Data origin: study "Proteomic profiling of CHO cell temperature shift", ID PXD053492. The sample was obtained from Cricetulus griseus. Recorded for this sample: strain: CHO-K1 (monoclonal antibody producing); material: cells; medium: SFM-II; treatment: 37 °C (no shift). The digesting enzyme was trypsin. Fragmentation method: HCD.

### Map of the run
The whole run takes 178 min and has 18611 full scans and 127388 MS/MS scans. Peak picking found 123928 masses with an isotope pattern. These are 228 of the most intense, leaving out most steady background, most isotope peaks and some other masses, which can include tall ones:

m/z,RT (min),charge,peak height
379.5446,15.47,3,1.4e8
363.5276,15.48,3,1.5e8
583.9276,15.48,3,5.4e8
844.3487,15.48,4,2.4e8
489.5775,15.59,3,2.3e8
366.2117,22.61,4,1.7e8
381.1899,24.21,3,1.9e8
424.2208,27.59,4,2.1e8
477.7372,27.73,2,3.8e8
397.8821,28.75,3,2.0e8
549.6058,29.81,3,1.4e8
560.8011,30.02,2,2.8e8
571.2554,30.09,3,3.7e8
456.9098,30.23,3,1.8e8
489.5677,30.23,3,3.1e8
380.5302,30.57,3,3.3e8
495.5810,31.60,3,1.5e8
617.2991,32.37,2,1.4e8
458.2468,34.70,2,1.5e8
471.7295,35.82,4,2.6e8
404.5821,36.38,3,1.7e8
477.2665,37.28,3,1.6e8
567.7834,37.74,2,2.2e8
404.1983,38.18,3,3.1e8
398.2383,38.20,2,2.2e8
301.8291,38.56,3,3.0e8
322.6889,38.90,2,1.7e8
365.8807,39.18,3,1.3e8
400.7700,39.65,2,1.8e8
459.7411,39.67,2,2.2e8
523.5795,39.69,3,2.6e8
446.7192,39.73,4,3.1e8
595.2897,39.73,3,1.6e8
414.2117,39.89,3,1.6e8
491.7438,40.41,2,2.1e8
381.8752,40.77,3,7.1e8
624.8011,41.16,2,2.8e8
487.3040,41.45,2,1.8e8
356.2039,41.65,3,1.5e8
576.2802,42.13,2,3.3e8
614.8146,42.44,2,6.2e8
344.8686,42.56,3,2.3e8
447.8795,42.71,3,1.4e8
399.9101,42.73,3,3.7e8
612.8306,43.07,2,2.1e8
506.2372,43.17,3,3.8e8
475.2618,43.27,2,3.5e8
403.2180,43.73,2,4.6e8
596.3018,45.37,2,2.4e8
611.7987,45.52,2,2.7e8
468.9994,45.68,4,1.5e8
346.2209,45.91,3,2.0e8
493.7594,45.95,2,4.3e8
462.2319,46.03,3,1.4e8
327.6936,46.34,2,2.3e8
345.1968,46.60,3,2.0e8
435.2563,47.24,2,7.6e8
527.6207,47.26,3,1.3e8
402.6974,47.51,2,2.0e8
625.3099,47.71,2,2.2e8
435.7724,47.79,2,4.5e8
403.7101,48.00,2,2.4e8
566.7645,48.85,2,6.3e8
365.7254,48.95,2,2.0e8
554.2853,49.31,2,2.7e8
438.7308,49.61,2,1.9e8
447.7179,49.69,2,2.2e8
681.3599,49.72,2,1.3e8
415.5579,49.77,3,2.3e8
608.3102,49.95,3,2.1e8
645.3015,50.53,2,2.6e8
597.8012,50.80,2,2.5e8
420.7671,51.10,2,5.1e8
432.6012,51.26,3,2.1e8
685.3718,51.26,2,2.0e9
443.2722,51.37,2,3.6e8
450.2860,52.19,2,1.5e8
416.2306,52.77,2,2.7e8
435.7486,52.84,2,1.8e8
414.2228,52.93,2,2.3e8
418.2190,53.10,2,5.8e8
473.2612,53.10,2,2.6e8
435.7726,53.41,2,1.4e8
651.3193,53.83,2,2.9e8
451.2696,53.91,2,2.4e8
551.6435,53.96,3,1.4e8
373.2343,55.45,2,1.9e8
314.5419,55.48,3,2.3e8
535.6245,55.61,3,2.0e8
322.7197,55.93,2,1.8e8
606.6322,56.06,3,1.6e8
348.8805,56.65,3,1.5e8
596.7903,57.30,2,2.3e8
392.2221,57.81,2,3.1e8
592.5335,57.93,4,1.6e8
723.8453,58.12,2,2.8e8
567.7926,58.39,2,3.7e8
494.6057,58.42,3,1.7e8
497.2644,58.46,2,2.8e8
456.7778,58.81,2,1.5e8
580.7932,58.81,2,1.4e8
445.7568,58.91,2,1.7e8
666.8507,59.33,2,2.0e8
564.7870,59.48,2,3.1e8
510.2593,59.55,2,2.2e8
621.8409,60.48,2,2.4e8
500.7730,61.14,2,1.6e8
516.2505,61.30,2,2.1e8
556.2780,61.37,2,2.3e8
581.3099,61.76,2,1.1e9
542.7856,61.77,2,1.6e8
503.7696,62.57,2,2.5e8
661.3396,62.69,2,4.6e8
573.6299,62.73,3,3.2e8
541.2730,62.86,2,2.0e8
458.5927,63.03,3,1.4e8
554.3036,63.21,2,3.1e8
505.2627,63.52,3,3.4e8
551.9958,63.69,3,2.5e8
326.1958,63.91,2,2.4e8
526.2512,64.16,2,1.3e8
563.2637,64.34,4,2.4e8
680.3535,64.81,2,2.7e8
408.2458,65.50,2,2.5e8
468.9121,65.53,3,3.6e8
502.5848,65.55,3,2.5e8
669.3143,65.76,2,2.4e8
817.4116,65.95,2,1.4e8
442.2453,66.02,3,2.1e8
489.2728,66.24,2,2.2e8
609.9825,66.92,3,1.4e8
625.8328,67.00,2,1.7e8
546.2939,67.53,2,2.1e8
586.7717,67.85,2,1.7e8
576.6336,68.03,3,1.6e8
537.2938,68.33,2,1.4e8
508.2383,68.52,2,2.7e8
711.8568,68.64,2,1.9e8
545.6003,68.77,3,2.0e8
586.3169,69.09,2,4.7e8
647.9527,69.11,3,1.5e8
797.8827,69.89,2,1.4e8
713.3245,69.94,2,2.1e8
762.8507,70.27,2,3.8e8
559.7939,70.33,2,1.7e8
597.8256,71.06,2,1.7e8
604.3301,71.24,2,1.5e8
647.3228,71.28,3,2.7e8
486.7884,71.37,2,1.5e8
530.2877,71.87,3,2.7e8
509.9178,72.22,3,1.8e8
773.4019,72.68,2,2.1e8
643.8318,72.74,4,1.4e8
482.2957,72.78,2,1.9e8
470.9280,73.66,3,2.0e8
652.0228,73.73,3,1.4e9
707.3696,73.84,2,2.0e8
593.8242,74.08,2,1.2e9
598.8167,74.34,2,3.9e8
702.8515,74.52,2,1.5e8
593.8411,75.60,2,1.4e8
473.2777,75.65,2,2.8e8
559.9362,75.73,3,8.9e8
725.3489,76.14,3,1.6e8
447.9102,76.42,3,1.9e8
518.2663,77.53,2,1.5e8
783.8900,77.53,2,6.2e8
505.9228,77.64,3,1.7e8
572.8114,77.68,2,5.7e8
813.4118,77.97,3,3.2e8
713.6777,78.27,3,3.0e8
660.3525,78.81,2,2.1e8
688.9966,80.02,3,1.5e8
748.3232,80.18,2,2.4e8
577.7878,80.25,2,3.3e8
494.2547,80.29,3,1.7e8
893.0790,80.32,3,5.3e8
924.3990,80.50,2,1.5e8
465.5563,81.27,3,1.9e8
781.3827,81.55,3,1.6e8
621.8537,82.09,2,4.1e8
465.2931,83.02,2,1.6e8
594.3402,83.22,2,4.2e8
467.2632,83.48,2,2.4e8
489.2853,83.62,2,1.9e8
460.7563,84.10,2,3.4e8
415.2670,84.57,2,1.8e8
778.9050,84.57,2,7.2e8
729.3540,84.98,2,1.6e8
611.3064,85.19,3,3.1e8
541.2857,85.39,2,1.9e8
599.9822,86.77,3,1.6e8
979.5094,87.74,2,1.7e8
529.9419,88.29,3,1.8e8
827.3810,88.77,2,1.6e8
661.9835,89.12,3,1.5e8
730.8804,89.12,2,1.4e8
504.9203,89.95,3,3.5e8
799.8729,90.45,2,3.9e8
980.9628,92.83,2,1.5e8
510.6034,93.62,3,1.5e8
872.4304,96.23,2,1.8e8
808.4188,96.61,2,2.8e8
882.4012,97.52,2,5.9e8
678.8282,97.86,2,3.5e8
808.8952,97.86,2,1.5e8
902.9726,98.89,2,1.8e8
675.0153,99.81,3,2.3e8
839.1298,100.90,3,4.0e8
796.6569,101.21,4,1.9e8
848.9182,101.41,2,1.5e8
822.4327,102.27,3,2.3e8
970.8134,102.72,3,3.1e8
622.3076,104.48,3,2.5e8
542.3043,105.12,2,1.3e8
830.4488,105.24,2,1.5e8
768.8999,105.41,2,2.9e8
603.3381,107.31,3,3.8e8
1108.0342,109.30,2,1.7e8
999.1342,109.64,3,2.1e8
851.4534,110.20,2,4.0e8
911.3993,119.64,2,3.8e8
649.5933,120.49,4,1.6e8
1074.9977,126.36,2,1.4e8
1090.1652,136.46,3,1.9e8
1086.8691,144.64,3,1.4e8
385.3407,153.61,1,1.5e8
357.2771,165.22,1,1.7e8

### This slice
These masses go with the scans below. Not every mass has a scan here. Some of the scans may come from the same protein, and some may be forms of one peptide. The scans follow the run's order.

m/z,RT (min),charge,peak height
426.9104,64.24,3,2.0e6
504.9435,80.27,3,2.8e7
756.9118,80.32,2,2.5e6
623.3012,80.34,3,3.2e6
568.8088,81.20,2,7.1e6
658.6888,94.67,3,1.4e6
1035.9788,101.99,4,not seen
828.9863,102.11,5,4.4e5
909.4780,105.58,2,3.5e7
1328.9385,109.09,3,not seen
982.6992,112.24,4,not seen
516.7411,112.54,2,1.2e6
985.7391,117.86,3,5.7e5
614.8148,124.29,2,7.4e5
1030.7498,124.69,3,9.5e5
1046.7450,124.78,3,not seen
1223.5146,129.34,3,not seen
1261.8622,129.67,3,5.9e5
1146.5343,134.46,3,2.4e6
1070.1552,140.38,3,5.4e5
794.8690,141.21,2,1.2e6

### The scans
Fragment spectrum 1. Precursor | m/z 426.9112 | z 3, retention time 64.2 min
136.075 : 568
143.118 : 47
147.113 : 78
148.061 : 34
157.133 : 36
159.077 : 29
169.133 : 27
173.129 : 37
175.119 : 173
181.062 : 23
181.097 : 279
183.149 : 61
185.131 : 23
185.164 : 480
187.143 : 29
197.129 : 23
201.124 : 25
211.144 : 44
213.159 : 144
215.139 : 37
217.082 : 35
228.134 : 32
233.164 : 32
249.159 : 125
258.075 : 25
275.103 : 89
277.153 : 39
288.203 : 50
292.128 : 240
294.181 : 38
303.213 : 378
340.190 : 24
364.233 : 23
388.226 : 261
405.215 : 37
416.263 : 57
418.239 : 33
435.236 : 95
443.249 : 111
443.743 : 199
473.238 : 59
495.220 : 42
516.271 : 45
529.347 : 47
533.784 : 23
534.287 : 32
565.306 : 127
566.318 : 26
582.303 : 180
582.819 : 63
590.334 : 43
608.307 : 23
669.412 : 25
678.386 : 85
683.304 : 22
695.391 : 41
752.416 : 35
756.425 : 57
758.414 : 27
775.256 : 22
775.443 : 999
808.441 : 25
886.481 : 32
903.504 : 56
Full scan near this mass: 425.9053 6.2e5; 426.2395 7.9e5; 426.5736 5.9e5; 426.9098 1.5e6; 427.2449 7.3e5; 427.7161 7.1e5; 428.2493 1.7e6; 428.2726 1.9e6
Peaks accounted for:
- 775.443: y6
- 136.075: immonium Y
- 185.164: a2
- 303.213: y2
- 388.226: y6^2+
- 292.128: YQ internal
- 443.743: y7-NH3^2+
- 175.119: y1
- 213.159: b2
- 565.306: y4
- 249.159: LY-CO internal
- 443.249: y7-H2O^2+
- 678.386: y5
- 183.149: PL-CO internal
- 473.238: PLFD internal
- 903.504: y7
- 211.144: PL internal
- 590.334: y9^2+
- 277.153: LY internal
- 405.215: LYQ internal
- 418.239: y3
- 886.481: y7-NH3
- 758.414: y6-NH3
- 533.784: y8^2+
Best hit: VLYQPLFDKR
Reliability: 99%
From: Nucleosome assembly protein 1-like 1 (A0A8C2MME2)

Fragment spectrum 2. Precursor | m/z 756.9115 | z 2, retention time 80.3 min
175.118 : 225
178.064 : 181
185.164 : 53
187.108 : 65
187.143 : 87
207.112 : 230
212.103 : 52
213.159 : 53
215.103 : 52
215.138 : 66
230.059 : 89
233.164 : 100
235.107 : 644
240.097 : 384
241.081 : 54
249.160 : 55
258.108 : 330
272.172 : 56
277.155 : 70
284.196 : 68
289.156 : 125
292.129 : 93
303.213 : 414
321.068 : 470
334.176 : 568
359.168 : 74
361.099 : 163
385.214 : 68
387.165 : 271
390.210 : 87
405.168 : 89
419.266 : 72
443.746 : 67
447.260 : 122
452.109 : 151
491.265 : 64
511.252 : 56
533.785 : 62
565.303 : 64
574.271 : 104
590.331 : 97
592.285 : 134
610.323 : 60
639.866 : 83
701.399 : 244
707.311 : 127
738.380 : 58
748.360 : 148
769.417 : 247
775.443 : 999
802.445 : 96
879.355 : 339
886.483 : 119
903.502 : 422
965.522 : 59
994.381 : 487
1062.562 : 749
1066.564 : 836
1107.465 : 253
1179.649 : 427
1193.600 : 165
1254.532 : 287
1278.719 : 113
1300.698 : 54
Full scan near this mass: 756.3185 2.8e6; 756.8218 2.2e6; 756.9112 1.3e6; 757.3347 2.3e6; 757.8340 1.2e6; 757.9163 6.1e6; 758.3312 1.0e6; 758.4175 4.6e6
Against scan 1, the neutral mass is about 234.10 Da heavier. Recurring here: scan 1's y1, y2, y4, y6, y7, y8^2+ and y9^2+. Moved by the same mass: scan 1's b2 to 447.260 (b4 here).
Peaks accounted for:
- 775.443: y6
- 1066.564: y8
- 235.107: b2
- 334.176: b3
- 1179.649: y9
- 903.502: y7
- 303.213: y2
- 207.112: a2
- 175.118: y1
- 447.260: b4
- 886.483: y7-NH3
- 1278.719: y10
- 590.331: y9^2+
- 292.129: YQ internal
- 639.866: y10^2+
- 419.266: a4
- 277.155: LY internal
- 284.196: AVL internal
- 443.746: y7-NH3^2+
- 565.303: y4
- 533.785: y8^2+
- 610.323: b5
- 738.380: b6
- 249.160: LY-CO internal
- 185.164: VL-CO internal
- 213.159: VL internal
Best hit: YAVLYQPLFDKR
Reliability: 99%
From: Nucleosome assembly protein 1-like 1 (A0A8C2MME2)

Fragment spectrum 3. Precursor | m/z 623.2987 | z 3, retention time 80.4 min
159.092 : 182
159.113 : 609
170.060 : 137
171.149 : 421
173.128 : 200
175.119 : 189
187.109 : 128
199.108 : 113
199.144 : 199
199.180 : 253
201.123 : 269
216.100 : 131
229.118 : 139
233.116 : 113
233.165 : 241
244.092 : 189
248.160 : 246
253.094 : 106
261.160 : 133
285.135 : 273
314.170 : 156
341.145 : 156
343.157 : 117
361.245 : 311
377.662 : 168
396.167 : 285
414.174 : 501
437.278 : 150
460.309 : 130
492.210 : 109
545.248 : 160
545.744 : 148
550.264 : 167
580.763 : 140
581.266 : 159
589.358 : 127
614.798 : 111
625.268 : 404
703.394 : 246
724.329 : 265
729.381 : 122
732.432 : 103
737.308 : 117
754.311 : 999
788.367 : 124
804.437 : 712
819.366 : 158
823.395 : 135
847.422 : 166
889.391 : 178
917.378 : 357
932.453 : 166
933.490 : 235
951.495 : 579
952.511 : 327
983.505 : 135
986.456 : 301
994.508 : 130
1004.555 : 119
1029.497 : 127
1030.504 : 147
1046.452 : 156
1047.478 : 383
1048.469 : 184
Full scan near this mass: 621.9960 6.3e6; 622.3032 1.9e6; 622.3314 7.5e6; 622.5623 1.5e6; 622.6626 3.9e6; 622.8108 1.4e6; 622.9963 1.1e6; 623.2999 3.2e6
Peaks accounted for:
- 754.311: b6
- 804.437: y7
- 414.174: b3
- 625.268: b5
- 917.378: b7
- 361.245: y3
- 396.167: b3-H2O
- 285.135: b2
- 248.160: y2
- 703.394: y6
- 933.490: y8-H2O
- 377.662: b6^2+
- 341.145: EPN internal
- 1046.452: b8-H2O
- 460.309: y4
- 589.358: y5
- 343.157: NEV internal
- 492.210: FTNE internal
Best hit: HFEPNEYFTNEVLTK
Reliability: 99%
From: Nucleosome assembly protein 1-like 1 (A0A8C2MME2)

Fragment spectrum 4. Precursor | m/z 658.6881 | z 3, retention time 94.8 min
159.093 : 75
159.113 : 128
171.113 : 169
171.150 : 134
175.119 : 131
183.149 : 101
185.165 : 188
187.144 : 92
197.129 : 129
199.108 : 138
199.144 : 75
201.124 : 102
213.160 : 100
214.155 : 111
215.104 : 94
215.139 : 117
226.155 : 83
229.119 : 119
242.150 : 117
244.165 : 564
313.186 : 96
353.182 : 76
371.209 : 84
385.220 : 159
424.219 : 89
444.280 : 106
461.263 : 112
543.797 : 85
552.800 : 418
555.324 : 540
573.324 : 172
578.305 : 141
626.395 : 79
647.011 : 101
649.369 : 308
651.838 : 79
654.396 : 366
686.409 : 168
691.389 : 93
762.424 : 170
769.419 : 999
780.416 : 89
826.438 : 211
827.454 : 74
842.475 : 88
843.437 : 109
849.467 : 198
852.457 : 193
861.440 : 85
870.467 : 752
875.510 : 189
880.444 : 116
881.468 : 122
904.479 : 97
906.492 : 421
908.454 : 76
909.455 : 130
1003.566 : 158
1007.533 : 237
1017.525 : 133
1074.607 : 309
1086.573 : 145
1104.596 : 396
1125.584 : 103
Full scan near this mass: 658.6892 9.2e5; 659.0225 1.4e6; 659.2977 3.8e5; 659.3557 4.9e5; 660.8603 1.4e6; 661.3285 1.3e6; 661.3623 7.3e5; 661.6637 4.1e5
Peaks accounted for:
- 769.419: b7
- 870.467: b8
- 244.165: y2
- 555.324: b5
- 906.492: y8
- 552.800: y10^2+
- 1104.596: y10
- 654.396: b6
- 1007.533: y9
- 849.467: y7
- 852.457: b8-H2O
- 185.165: LV-CO internal
- 573.324: y5
- 171.113: GL internal
- 686.409: y6
- 385.220: b3
- 1086.573: y10-H2O
- 199.108: TP internal
- 229.119: LD internal
- 444.280: y4
- 1125.584: b11
- 201.124: SL internal
- 213.160: LV internal
- 215.104: VD internal
- 842.475: a8
- 543.797: y10-H2O^2+
- 226.155: y2-H2O
- 651.838: y12-H2O^2+
- 626.395: a6
Best hit: RLDGLVDTPTGYIESLPK
Reliability: 99%
From: Nucleosome assembly protein 1-like 1 (A0A8C2MME2)

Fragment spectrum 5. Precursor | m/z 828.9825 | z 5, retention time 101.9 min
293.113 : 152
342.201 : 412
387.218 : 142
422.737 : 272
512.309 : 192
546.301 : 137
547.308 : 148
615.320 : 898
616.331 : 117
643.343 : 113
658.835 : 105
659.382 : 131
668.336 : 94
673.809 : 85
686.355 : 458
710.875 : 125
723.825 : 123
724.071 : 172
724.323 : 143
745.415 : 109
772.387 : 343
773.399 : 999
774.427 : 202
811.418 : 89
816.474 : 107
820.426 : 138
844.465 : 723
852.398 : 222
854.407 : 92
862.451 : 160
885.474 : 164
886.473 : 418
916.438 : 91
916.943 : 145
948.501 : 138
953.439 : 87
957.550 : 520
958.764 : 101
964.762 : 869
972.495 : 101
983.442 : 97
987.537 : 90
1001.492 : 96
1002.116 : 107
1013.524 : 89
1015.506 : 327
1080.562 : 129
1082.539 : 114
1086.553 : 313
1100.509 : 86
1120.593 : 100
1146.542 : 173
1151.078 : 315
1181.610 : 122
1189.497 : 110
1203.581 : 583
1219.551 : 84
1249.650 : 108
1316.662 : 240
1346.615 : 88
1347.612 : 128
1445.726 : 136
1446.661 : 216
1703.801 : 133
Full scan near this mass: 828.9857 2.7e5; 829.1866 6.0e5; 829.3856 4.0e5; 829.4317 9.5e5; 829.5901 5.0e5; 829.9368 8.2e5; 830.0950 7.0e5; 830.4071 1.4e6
Peaks accounted for:
- 964.762: y23^3+
- 844.465: b7
- 957.550: b8
- 1086.553: y9-H2O
- 422.737: b7^2+
- 852.398: y14^2+
- 1446.661: y23^2+
- 862.451: y7
- 916.943: y15^2+ iso1
- 387.218: b6^2+
- 546.301: b4
- 1703.801: y14
- 659.382: b5
- 616.331: b10-H2O^2+
- 1249.650: b10
- 816.474: a7
- 1120.593: b9
- 916.438: y15^2+
- 1219.551: b19^2+
Best hit: RFEIINAIYEPTEEEC[+57.0215]EWKPDEEEEISEELKEK
Reliability: 90%
From: Nucleosome assembly protein 1-like 1 (A0A8C2MME2)

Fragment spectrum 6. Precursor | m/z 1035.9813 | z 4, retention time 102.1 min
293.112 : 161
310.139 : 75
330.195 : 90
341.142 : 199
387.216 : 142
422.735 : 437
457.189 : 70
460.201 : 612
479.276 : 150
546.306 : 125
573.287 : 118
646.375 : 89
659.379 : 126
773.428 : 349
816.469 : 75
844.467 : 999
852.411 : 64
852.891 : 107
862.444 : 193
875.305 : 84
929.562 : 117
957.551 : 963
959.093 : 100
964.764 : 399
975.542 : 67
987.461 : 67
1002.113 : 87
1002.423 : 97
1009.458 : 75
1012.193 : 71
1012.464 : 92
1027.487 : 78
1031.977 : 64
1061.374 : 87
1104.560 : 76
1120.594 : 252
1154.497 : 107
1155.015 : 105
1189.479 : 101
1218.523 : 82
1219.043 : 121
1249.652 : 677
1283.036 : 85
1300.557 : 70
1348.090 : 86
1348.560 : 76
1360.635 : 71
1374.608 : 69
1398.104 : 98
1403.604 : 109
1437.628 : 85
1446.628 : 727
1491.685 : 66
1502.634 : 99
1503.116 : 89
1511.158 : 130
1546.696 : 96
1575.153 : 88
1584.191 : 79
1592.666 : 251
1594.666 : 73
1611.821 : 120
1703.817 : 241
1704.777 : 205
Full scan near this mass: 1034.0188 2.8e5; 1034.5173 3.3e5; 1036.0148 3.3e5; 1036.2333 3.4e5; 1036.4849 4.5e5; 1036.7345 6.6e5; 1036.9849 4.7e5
The same neutral mass as scan 5, at another charge and at about the same time. Recurring here: that scan's b7^2+, b8, b9, b10, y7, y14, y14^2+ and y23^3+.
Peaks accounted for:
- 844.467: b7
- 957.551: b8
- 1446.628: y23^2+
- 1249.652: b10
- 422.735: b7^2+
- 964.764: y23^3+
- 773.428: b6
- 1120.594: b9
- 1592.666: y25^2+
- 1703.817: y14
- 862.444: y7
- 293.112: YE internal
- 479.276: b8^2+
- 387.216: b6^2+
- 1511.158: y24^2+
- 659.379: b5
- 546.306: b4
- 1502.634: y24-NH3^2+
- 1398.104: y22^2+
- 330.195: b5^2+
- 646.375: y5
- 1575.153: b25-NH3^2+
- 1437.628: y23-H2O^2+
- 1218.523: y19^2+
- 1584.191: y25-NH3^2+
- 1104.560: y9
- 816.469: a7
- 457.189: EPTE internal
- 975.542: y8
- 1491.685: y12
- 852.411: y14^2+
Best hit: RFEIINAIYEPTEEEC[+57.0215]EWKPDEEEEISEELKEK
Reliability: 90%
From: Nucleosome assembly protein 1-like 1 (A0A8C2MME2)

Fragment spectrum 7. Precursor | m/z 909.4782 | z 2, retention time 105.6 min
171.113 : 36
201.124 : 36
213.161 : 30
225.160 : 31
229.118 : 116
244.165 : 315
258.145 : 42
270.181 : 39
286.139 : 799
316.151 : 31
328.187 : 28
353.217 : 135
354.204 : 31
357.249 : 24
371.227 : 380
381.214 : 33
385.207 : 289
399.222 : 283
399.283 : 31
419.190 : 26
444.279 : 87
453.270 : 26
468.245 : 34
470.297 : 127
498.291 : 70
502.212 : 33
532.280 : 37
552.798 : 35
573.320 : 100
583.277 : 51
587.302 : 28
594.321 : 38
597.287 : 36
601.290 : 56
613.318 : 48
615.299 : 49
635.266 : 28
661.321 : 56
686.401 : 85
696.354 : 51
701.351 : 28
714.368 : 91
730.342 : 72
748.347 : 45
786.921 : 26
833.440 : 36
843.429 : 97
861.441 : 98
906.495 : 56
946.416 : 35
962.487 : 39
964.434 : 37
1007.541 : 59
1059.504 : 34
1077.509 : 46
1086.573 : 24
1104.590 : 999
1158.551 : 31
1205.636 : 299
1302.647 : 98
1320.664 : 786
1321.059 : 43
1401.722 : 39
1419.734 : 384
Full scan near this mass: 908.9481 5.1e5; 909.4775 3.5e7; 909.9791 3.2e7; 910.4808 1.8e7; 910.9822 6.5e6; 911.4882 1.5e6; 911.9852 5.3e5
Against scan 4, this peptide measures about 156.10 Da lighter. Shared peaks include that scan's y2, y4, y5, y6, y8, y9, y10 and y10^2+. Moved by the same mass: scan 4's b3 to 229.118 (b2 here), b5 to 399.222 (b4 here), b6 to 498.291 (b5 here), b7 to 613.318 (b6 here), b8 to 714.368 (b7 here).
Peaks accounted for:
- 1104.590: y10
- 286.139: b3
- 1320.664: y12
- 1419.734: y13
- 371.227: a4
- 244.165: y2
- 1205.636: y11
- 385.207: DGLV internal
- 399.222: b4
- 470.297: a5
- 229.118: b2
- 573.320: y5
- 1302.647: y12-H2O
- 714.368: b7
- 444.279: y4
- 686.401: y6
- 498.291: b5
- 1007.541: y9
- 906.495: y8
- 661.321: PTGYIE internal
- 696.354: b7-H2O
- 613.318: b6
- 258.145: a3
- 1401.722: y13-H2O
- 270.181: GLV internal
- 594.321: y11-H2O^2+
- 171.113: GL internal
- 201.124: a2
- 552.798: y10^2+
- 381.214: b4-H2O
- 316.151: VDT internal
- 213.161: LV internal
- 328.187: LVD internal
- 419.190: PTGY internal
- 1086.573: y10-H2O
- 357.249: y3
Best hit: LDGLVDTPTGYIESLPK
Reliability: 99%
From: Nucleosome assembly protein 1-like 1 (A0A8C2MME2)

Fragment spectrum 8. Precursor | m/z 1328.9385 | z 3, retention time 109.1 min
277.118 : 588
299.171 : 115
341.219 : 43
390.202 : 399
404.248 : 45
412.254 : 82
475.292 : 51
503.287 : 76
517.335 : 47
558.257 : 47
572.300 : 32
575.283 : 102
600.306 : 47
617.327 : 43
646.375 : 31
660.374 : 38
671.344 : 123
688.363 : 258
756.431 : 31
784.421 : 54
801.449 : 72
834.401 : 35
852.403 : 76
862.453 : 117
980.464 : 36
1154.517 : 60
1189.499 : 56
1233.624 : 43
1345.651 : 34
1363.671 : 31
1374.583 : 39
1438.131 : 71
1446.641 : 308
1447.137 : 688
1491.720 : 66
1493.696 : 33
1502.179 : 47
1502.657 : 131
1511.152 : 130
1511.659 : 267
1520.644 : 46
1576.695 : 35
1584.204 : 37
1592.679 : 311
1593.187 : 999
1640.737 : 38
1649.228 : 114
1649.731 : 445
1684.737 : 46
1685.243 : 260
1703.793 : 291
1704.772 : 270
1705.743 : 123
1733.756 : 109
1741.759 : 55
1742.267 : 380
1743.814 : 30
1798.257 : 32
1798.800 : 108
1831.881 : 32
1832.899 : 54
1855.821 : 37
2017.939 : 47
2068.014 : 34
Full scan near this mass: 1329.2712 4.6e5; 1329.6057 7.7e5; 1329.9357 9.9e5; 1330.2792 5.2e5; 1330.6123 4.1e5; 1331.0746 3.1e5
Compared with scan 5, this peptide measures about 156.08 Da lighter. Recurring here: that scan's y7, y14, y14^2+ and y23^2+. Moved by the same mass: that scan's b8 to 801.449 (b7 here).
Peaks accounted for:
- 1593.187: y25^2+ iso1
- 1447.137: y23^2+ iso1
- 277.118: b2
- 390.202: b3
- 1592.679: y25^2+
- 1446.641: y23^2+
- 1703.793: y14
- 1511.659: y24^2+ iso1
- 688.363: b6
- 1502.657: y24-NH3^2+
- 1511.152: y24^2+
- 671.344: b6-NH3
- 862.453: y7
- 299.171: INA internal
- 1649.228: y26^2+
- 412.254: IINA internal
- 503.287: b4
- 852.403: y14^2+
- 801.449: b7
- 1438.131: y23-NH3^2+
- 1491.720: y12
- 1741.759: y28^2+
- 1832.899: y15 iso1
- 784.421: b7-NH3
- 475.292: a4
- 517.335: y4
- 2017.939: y16
- 600.306: b5-NH3
- 1684.737: y27^2+
- 404.248: y3
- 617.327: b5
- 341.219: IIN internal
- 1233.624: y10
- 1640.737: y26-NH3^2+
- 660.374: a6
- 1345.651: y11-NH3
- 1831.881: y15
- 646.375: y5
Best hit: FEIINAIYEPTEEEC[+57.0215]EWKPDEEEEISEELKEK
Reliability: 99%
From: Nucleosome assembly protein 1-like 1 (A0A8C2MME2)

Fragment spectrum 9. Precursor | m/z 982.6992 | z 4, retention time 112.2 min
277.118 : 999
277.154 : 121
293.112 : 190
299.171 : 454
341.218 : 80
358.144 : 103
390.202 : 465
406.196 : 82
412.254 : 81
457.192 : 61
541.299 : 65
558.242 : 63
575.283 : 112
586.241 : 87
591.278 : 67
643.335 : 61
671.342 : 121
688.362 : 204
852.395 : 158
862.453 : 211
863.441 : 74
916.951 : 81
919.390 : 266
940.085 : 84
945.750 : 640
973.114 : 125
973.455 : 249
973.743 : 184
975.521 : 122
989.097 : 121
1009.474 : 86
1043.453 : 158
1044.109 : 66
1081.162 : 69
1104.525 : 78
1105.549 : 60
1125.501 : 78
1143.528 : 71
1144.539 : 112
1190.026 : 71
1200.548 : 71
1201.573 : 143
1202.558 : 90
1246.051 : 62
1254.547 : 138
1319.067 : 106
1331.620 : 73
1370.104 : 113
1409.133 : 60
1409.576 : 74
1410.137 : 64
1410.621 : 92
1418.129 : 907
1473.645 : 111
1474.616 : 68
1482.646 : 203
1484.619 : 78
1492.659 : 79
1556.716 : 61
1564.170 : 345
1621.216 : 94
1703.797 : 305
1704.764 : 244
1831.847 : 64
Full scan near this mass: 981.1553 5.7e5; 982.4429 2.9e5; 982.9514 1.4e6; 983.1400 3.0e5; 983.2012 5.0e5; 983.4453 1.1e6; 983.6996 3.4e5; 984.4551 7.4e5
Compared with scan 8, this peptide measures about 57.03 Da lighter. The peaks in common include scan 8's b2, b3, b6, y7, y14, y14^2+ and y15. Moved by the same mass, divided by the ion's charge: scan 8's y23^2+ to 1418.129, y24^2+ to 1482.646, y25^2+ to 1564.170.
Peaks accounted for:
- 277.118: b2
- 1418.129: y23^2+
- 945.750: y23^3+
- 390.202: b3
- 299.171: INA internal
- 1564.170: y25^2+
- 1703.797: y14
- 1704.764: y28-NH3^2+
- 862.453: y7
- 688.362: b6
- 1482.646: y24^2+
- 293.112: YE internal
- 852.395: y14^2+
- 1254.547: y20^2+
- 975.521: y8
- 671.342: b6-NH3
- 277.154: IY internal
- 1473.645: y24-H2O^2+
- 1319.067: y21^2+
- 1009.474: y16^2+
- 406.196: IYE internal
- 412.254: IINA internal
- 341.218: IIN internal
- 1125.501: y18^2+
- 1190.026: y19^2+
- 1831.847: y15
- 1246.051: y20-NH3^2+
- 457.192: EPTE internal
- 1409.133: y23-H2O^2+
Best hit: FEIINAIYEPTEEECEWKPDEEEEISEELKEK
Reliability: 90%
From: Nucleosome assembly protein 1-like 1 (A0A8C2MME2)

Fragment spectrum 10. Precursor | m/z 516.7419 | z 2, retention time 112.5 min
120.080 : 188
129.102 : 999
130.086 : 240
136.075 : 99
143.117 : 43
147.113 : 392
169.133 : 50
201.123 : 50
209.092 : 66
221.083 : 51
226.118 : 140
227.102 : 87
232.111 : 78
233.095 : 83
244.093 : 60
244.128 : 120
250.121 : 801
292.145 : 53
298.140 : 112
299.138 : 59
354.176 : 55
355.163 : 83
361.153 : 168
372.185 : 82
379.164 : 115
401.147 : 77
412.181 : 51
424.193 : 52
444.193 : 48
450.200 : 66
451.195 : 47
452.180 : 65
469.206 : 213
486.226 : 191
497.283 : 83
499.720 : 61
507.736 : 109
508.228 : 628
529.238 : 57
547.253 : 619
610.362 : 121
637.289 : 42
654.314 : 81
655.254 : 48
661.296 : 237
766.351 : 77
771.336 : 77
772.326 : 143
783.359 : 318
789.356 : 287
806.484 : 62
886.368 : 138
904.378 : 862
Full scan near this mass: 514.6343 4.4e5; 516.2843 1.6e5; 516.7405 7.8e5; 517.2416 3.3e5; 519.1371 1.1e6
Peaks accounted for:
- 129.102: y1-H2O
- 904.378: y8
- 250.121: y2
- 508.228: precursor-NH3^2+
- 547.253: y5
- 147.113: y1
- 783.359: b7
- 789.356: y7
- 130.086: y1-NH3
- 661.296: y6
- 469.206: b4-NH3
- 486.226: b4
- 361.153: y3-H2O
- 772.326: y7-NH3
- 226.118: b2-H2O
- 886.368: b8
- 244.128: b2
- 379.164: y3
- 298.140: PAE internal
- 507.736: precursor-H2O^2+
- 227.102: b2-NH3
- 233.095: y2-NH3
- 355.163: b3-NH3
- 372.185: b3
- 654.314: b6
- 232.111: y2-H2O
- 771.336: y7-H2O
- 401.147: PAEC internal
- 450.200: y4
- 244.093: DQ internal
- 529.238: y5-H2O
- 354.176: b3-H2O
- 292.145: b5^2+
- 412.181: NPAE internal
- 637.289: b6-NH3
Best hit: KDQNPAECK
Reliability: 99%
From: Nucleosome assembly protein 1-like 1 (A0A8C2MME2)

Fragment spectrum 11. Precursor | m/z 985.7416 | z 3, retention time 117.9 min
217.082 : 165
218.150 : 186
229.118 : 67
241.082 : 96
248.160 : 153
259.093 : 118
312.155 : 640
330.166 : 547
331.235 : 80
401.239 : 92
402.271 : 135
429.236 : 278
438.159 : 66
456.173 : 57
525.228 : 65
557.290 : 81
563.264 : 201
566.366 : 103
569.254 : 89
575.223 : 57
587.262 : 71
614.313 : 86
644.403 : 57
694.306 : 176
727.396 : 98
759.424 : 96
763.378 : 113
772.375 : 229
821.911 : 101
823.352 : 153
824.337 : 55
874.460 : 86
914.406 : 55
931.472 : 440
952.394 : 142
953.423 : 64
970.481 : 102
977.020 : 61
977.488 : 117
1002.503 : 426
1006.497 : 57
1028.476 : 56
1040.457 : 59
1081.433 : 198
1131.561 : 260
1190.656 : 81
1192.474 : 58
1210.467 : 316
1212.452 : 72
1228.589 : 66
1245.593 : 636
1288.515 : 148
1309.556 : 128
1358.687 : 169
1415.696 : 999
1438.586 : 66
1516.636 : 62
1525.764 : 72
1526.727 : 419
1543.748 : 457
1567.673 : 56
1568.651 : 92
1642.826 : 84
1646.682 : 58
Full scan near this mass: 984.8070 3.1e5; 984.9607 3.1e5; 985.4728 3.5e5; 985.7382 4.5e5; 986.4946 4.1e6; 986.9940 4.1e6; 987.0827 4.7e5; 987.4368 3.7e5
Peaks accounted for:
- 312.155: SEL-H2O internal
- 330.166: SEL internal
- 1210.467: y10
- 563.264: y5
- 1081.433: y9
- 694.306: y6
- 823.352: y7
- 248.160: y2
- 1288.515: b11
- 952.394: y8
- 1309.556: y11
- 241.082: b2-NH3
- 569.254: b5-H2O
- 587.262: b5
- 1438.586: y12
- 1516.636: b13
- 1040.457: b9-H2O
- 1192.474: y10-H2O
- 456.173: b4-H2O
Best hit: EQSELDQDLDDVEEVEEEEMGEETK as its M+1 isotope
Reliability: 90%
From: Nucleosome assembly protein 1-like 1 (A0A8C2MME2)

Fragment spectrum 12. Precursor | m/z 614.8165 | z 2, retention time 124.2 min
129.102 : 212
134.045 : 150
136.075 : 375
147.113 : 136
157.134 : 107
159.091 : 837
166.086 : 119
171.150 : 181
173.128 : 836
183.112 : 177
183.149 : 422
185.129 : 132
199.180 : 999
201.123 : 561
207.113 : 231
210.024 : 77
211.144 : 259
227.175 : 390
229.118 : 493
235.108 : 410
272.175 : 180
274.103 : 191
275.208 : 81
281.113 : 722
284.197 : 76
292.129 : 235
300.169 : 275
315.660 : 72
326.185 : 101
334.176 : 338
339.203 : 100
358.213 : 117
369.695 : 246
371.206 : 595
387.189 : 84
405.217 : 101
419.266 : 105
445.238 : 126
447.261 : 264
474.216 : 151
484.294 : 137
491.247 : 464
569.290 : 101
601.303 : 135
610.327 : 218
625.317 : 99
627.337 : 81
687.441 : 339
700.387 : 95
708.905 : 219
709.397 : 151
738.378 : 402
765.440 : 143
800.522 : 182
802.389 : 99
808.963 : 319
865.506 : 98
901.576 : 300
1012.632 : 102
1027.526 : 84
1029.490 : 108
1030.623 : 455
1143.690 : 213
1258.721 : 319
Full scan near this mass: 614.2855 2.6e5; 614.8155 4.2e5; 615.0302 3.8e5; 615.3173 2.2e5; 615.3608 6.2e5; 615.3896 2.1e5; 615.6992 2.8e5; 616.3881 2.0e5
Against scan 2, this peptide measures about 284.19 Da lighter. Shared peaks include scan 2's b2, b3, b4, b5 and b6. Shifted by that mass: that scan's y4 to 281.113 (y2 here), y6 to 491.247 (y4 here).
Peaks accounted for:
- 281.113: y2
- 491.247: y4
- 235.108: b2
- 738.378: b6
- 136.075: immonium Y
- 334.176: b3
- 447.261: b4
- 207.113: a2
- 610.327: b5
- 134.045: y1
- 601.303: y5-H2O
- 358.213: PLF internal
- 419.266: a4
- 339.203: QPL internal
- 284.197: AVL internal
Best hit: YAVLYQPLFD
Reliability: 99%
From: Nucleosome assembly protein 1-like 1 (A0A8C2MME2)

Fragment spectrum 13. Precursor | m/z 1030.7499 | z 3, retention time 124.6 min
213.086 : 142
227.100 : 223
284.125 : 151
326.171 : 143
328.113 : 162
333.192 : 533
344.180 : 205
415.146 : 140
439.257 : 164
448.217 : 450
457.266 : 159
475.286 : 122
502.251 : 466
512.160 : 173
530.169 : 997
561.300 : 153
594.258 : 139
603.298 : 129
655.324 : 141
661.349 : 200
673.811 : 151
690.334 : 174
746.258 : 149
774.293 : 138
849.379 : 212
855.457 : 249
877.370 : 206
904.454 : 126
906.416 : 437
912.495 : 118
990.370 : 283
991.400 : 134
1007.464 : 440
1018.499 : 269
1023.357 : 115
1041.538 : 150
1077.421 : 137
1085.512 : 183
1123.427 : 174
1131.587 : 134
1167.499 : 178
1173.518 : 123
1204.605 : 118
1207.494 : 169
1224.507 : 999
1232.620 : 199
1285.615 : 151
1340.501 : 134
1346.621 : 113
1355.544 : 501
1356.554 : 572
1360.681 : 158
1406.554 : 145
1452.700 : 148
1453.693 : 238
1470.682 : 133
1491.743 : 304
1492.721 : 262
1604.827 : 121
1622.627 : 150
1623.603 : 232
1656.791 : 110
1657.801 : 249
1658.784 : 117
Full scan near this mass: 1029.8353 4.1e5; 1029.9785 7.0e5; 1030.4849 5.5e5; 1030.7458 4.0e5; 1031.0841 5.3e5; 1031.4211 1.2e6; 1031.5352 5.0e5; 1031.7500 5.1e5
Peaks accounted for:
- 1224.507: y10
- 1356.554: y11 iso1
- 333.192: y2
- 1355.544: y11
- 448.217: y3
- 1007.464: y8
- 906.416: y7
- 990.370: b9
- 849.379: y6
- 1167.499: y9
- 1207.494: y10-NH3
- 328.113: PDD internal
- 561.300: y4
- 284.125: GPE internal
- 1622.627: b15
- 746.258: b7
- 415.146: PDDS internal
- 594.258: PFSFD internal
- 1077.421: b10
Best hit: SEPDDSDPFSFDGPEIMGC[+57.0215]TGC[+57.0215]QIDWK
Reliability: 99%
From: Nucleosome assembly protein 1-like 1 (A0A8C2MME2)
Another precursor seems to contribute: EITLLMQTLNTLSTPEEK [z=2] - b3 344.180, b4 457.266, y4 502.251, y5 603.298, y6 690.334, y10 1131.587, y13 1491.743, y14 1604.827

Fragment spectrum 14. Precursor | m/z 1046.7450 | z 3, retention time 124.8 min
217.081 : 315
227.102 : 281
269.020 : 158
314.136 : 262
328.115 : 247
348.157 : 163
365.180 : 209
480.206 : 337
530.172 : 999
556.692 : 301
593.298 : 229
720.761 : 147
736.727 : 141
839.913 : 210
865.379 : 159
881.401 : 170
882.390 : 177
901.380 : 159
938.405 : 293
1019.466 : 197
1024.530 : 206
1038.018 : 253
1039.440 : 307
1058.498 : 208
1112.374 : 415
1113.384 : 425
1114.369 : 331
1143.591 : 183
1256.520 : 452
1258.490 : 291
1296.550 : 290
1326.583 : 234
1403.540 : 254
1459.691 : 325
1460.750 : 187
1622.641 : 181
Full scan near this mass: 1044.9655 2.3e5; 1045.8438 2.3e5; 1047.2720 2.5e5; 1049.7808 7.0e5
Peaks accounted for:
- 530.172: PDDSD internal
- 1256.520: y10
- 480.206: y3
- 217.081: b2
- 1039.440: y8
- 938.405: y7
- 314.136: b3
- 1403.540: y11
- 328.115: PDD internal
- 593.298: y4
- 365.180: y2
- 1622.641: b15
- 348.157: y2-NH3
Best hit: SEPDDSDPFSFDGPEIM[+15.9949]GC[+57.0215]TGC[+57.0215]QIDW[+31.9898]K
Reliability: 40%
From: Nucleosome assembly protein 1-like 1 (A0A8C2MME2), if the peptide is right

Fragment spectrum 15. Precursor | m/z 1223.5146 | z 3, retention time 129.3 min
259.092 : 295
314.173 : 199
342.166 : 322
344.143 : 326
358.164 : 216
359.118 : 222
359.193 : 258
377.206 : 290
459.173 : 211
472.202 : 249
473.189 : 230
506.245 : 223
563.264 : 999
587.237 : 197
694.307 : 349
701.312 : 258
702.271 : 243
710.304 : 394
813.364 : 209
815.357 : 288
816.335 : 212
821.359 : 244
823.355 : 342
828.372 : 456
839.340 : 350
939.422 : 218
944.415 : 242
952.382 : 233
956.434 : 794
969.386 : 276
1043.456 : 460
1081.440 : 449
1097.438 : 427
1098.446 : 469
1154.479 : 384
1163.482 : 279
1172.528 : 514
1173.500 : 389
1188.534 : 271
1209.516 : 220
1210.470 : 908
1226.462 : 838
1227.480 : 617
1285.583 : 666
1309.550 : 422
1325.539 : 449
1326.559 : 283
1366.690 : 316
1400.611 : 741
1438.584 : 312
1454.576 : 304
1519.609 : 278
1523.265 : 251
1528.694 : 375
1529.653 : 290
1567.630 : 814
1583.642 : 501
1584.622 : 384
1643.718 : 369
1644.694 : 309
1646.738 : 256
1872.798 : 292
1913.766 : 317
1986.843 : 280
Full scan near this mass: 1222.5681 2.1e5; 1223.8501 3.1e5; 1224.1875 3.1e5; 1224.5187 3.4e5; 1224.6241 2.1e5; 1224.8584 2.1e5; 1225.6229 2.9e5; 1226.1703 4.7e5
Peaks accounted for:
- 563.264: y5
- 1226.462: y10
- 956.434: b8
- 1400.611: b12
- 1285.583: b11
- 1172.528: b10
- 1583.642: y13
- 1098.446: y9 iso1
- 1043.456: b9
- 828.372: b7
- 1325.539: y11
- 1097.438: y9
- 710.304: y6
- 1154.479: b10-H2O
- 1528.694: b13
- 1643.718: b14
- 839.340: y7
- 344.143: DID internal
- 342.166: b3
- 1454.576: y12
- 259.092: EE internal
- 377.206: y3
- 1986.843: b17
- 1163.482: b20-H2O^2+
- 359.193: y3-H2O
- 472.202: LDQD internal
- 473.189: DVEE internal
- 506.245: y4
- 359.118: DQD internal
- 939.422: b8-NH3
- 358.164: ELD internal
- 459.173: DLDD internal
- 813.364: b14-H2O^2+
- 314.173: a3
Best hit: [+42.0106]-ADIDNKEQSELDQDLDDVEEVEEEEM[+15.9949]GEETK
Reliability: 99%
From: Nucleosome assembly protein 1-like 1 (A0A8C2MME2)

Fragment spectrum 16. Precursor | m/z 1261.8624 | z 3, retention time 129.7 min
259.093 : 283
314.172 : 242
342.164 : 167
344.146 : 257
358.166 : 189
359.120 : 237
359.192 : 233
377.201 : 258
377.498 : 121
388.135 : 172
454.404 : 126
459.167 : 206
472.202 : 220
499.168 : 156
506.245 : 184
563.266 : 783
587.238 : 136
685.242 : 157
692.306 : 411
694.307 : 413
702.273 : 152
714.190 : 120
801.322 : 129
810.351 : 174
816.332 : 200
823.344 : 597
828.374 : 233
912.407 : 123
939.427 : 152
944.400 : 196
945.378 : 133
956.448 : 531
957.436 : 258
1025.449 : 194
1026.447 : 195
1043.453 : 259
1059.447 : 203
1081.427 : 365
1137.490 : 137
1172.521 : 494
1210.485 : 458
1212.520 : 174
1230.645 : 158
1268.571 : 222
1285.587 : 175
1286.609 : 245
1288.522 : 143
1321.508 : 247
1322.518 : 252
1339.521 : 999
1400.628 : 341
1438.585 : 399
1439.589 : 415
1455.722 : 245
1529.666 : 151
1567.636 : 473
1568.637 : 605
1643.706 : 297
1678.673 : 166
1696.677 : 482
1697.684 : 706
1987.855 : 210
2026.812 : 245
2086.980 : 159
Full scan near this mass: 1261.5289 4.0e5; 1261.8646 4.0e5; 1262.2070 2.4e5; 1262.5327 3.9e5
Against scan 15, the neutral mass is about 115.04 Da heavier. The peaks in common include that scan's y3, y4 and y5.
Peaks accounted for:
- 563.266: y5
- 1568.637: y13 iso1
- 823.344: y7
- 1567.636: y13
- 1210.485: y10
- 1439.589: y12 iso1
- 694.307: y6
- 1438.585: y12
- 1081.427: y9
- 377.201: y3
- 344.146: DID internal
- 359.120: DQD internal
- 359.192: y3-H2O
- 472.202: LDQD internal
- 1059.447: b18^2+
- 944.400: b16^2+
- 506.245: y4
- 388.135: EEE internal
- 685.242: b6-NH3
- 702.273: b6
Best hit: [+42.0106]-MADIDNKEQSELDQDLDDVEEVEEEEMGEETK
Reliability: 85%
From: Nucleosome assembly protein 1-like 1 (A0A8C2MME2)

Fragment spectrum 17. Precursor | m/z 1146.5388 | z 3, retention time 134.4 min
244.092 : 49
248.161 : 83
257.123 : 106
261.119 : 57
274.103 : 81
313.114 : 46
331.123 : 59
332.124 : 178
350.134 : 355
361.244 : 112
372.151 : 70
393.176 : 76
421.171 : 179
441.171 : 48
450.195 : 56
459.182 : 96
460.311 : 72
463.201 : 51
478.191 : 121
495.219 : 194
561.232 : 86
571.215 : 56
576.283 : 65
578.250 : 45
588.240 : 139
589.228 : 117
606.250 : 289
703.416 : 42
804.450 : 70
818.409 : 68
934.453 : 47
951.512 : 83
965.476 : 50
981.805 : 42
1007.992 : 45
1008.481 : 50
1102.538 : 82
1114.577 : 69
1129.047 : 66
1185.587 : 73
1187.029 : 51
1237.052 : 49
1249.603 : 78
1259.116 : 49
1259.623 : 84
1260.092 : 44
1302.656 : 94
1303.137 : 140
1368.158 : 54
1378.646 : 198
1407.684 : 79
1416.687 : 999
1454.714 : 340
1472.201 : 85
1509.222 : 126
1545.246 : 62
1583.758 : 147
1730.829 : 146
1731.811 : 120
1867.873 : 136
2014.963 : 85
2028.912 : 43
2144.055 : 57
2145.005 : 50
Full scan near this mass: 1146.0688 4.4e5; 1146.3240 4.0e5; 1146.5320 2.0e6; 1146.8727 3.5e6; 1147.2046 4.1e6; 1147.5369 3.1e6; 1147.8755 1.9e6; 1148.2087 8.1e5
Compared with scan 3, this peptide measures about 1569.72 Da heavier. Recurring here: scan 3's y2, y3, y4 and y7.
Peaks accounted for:
- 1416.687: y23^2+
- 350.134: b3
- 1454.714: y12
- 606.250: b6
- 421.171: b4
- 332.124: b3-H2O
- 1583.758: y13
- 1730.829: y14
- 588.240: b6-H2O
- 1867.873: y15
- 1509.222: y25^2+
- 478.191: b5
- 589.228: b6-NH3
- 361.244: y3
- 257.123: AGQ internal
- 1302.656: y21^2+
- 1472.201: y24-NH3^2+
- 2014.963: y16
- 1259.623: y20^2+ iso1
- 951.512: y8
- 248.161: y2
- 274.103: SDA internal
- 1407.684: y23-H2O^2+
- 393.176: a4
- 1185.587: y19^2+
- 460.311: y4
- 804.450: y7
- 372.151: DAGQ internal
- 1114.577: y9
- 1129.047: y18^2+
- 576.283: PMSFI internal
- 331.123: SDAG internal
- 450.195: a5
- 1368.158: y22^2+
- 463.201: PMSF internal
- 244.092: NE internal
- 1259.116: y20^2+
- 934.453: y15^2+
- 1007.992: y16^2+
Best hit: FSDAGQPMSFILEFHFEPNEYFTNEVLTK
Reliability: 99%
From: Nucleosome assembly protein 1-like 1 (A0A8C2MME2)

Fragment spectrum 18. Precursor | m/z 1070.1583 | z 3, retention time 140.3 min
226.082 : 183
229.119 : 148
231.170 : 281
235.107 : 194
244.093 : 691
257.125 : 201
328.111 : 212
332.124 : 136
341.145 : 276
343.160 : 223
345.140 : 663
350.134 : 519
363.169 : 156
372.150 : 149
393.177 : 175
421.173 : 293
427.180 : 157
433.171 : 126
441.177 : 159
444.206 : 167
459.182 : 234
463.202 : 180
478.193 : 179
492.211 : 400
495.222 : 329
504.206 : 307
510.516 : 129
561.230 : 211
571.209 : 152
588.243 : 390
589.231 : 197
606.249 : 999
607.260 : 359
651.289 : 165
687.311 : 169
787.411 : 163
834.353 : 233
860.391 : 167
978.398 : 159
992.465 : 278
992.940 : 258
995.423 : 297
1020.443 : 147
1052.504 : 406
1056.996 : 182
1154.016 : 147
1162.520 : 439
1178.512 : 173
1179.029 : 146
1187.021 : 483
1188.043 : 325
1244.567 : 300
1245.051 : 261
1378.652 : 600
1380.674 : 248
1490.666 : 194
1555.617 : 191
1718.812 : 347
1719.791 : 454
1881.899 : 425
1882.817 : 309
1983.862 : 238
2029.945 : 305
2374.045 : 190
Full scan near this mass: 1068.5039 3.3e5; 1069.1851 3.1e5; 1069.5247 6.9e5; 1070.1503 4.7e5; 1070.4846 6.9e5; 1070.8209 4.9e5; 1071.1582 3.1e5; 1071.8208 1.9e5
Relative to scan 17, the neutral mass is about 229.14 Da lighter. Shared peaks include that scan's b3, b4, b5 and b6. Moved by the same mass: that scan's y4 to 231.170 (y2 here).
Peaks accounted for:
- 606.249: b6
- 244.093: DAG internal
- 345.140: TNE internal
- 350.134: b3
- 1162.520: b20^2+
- 492.211: FTNE internal
- 588.243: b6-H2O
- 1188.043: y19^2+
- 504.206: PNEY internal
- 1244.567: y20-H2O^2+
- 421.173: b4
- 231.170: y2
- 992.465: b17^2+
- 341.145: EPN internal
- 1245.051: y20-NH3^2+
- 1983.862: b17
- 834.353: b8
- 343.160: NEV internal
- 257.125: AGQ internal
- 589.231: b6-NH3
- 235.107: b2
- 463.202: PMSF internal
- 478.193: b5
- 393.177: a4
- 444.206: TNEV internal
- 372.150: DAGQ internal
- 1154.016: b20-NH3^2+
- 332.124: b3-H2O
Best hit: FSDAGQPMSFILEFHFEPNEYFTNEVL
Reliability: 90%
From: Nucleosome assembly protein 1-like 1 (A0A8C2MME2)

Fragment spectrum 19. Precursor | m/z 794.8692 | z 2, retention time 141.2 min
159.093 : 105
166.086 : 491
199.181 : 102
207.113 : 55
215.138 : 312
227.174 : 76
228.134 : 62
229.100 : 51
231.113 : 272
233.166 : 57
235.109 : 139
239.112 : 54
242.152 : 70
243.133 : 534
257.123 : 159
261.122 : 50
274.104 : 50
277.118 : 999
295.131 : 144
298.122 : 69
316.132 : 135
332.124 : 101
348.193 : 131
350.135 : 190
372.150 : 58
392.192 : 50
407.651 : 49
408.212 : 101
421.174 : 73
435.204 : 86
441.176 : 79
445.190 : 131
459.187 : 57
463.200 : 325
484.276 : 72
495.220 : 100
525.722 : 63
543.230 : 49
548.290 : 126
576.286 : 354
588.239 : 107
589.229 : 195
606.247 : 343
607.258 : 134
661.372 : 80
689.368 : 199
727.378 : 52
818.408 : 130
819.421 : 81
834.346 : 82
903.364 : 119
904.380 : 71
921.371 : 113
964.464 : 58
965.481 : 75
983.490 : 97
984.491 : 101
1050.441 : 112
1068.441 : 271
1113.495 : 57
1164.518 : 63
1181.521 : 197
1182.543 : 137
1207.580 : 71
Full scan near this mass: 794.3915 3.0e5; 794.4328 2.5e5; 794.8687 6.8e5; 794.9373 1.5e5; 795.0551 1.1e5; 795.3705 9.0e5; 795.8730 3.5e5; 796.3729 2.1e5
Compared with scan 18, the neutral mass is about 1619.73 Da lighter. Shared peaks include that scan's b2, b3, b4, b6 and b8.
Peaks accounted for:
- 277.118: y2-H2O
- 243.133: LE internal
- 166.086: y1
- 576.286: PMSFI internal
- 606.247: b6
- 463.200: PMSF internal
- 215.138: LE-CO internal
- 1068.441: b10
- 689.368: PMSFIL internal
- 1181.521: b11
- 589.229: b6-NH3
- 350.135: b3
- 257.123: AGQ internal
- 295.131: y2
- 235.109: b2
- 316.132: PMS internal
- 348.193: SFI internal
- 903.364: b9-H2O
- 921.371: b9
- 1050.441: b10-H2O
- 588.239: b6-H2O
- 199.181: IL-CO internal
- 332.124: b3-H2O
- 984.491: y8 iso1
- 408.212: y3
- 983.490: y8
- 834.346: b8
- 227.174: IL internal
- 965.481: y8-H2O
- 421.174: b4
- 298.122: PMS-H2O internal
- 1164.518: b11-NH3
- 372.150: DAGQ internal
- 207.113: a2
- 229.100: PM internal
- 274.104: SDA internal
Best hit: FSDAGQPMSFILEF
Reliability: 99%
From: Nucleosome assembly protein 1-like 1 (A0A8C2MME2)

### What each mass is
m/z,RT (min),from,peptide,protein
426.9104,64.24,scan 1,VLYQPLFDKR,Nucleosome assembly protein 1-like 1 (A0A8C2MME2)
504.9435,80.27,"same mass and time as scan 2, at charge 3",YAVLYQPLFDKR,Nucleosome assembly protein 1-like 1 (A0A8C2MME2)
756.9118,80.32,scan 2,YAVLYQPLFDKR,Nucleosome assembly protein 1-like 1 (A0A8C2MME2)
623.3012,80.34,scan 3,HFEPNEYFTNEVLTK,Nucleosome assembly protein 1-like 1 (A0A8C2MME2)
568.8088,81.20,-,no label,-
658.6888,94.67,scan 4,RLDGLVDTPTGYIESLPK,Nucleosome assembly protein 1-like 1 (A0A8C2MME2)
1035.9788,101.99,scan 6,RFEIINAIYEPTEEEC[+57.0215]EWKPDEEEEISEELKEK,Nucleosome assembly protein 1-like 1 (A0A8C2MME2)
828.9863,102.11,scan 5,RFEIINAIYEPTEEEC[+57.0215]EWKPDEEEEISEELKEK,Nucleosome assembly protein 1-like 1 (A0A8C2MME2)
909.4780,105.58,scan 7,LDGLVDTPTGYIESLPK,Nucleosome assembly protein 1-like 1 (A0A8C2MME2)
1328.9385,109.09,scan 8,FEIINAIYEPTEEEC[+57.0215]EWKPDEEEEISEELKEK,Nucleosome assembly protein 1-like 1 (A0A8C2MME2)
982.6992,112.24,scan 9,FEIINAIYEPTEEECEWKPDEEEEISEELKEK,Nucleosome assembly protein 1-like 1 (A0A8C2MME2)
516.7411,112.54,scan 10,KDQNPAECK,Nucleosome assembly protein 1-like 1 (A0A8C2MME2)
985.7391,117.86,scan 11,EQSELDQDLDDVEEVEEEEMGEETK as its M+1 isotope,Nucleosome assembly protein 1-like 1 (A0A8C2MME2)
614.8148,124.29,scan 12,YAVLYQPLFD,Nucleosome assembly protein 1-like 1 (A0A8C2MME2)
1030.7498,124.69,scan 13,SEPDDSDPFSFDGPEIMGC[+57.0215]TGC[+57.0215]QIDWK,Nucleosome assembly protein 1-like 1 (A0A8C2MME2)
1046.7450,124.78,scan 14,SEPDDSDPFSFDGPEIM[+15.9949]GC[+57.0215]TGC[+57.0215]QIDW[+31.9898]K (only a guess),"Nucleosome assembly protein 1-like 1 (A0A8C2MME2), if the peptide is right"
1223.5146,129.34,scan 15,[+42.0106]-ADIDNKEQSELDQDLDDVEEVEEEEM[+15.9949]GEETK,Nucleosome assembly protein 1-like 1 (A0A8C2MME2)
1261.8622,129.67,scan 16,[+42.0106]-MADIDNKEQSELDQDLDDVEEVEEEEMGEETK,Nucleosome assembly protein 1-like 1 (A0A8C2MME2)
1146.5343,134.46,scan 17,FSDAGQPMSFILEFHFEPNEYFTNEVLTK,Nucleosome assembly protein 1-like 1 (A0A8C2MME2)
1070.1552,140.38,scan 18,FSDAGQPMSFILEFHFEPNEYFTNEVL,Nucleosome assembly protein 1-like 1 (A0A8C2MME2)
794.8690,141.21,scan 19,FSDAGQPMSFILEF,Nucleosome assembly protein 1-like 1 (A0A8C2MME2)

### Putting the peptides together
- Scans 1, 2, 3, 4, 5, 6, 7, 8, 9, 10, 11, 12, 13, 15, 16, 17, 18 and 19: 16 peptides of Nucleosome assembly protein 1-like 1 (A0A8C2MME2). These scans cover residues 16-47, 70-87, 121-164, 218-246, 252-278 and 396-404 of its 406 residues. Scan 14 may belong here too.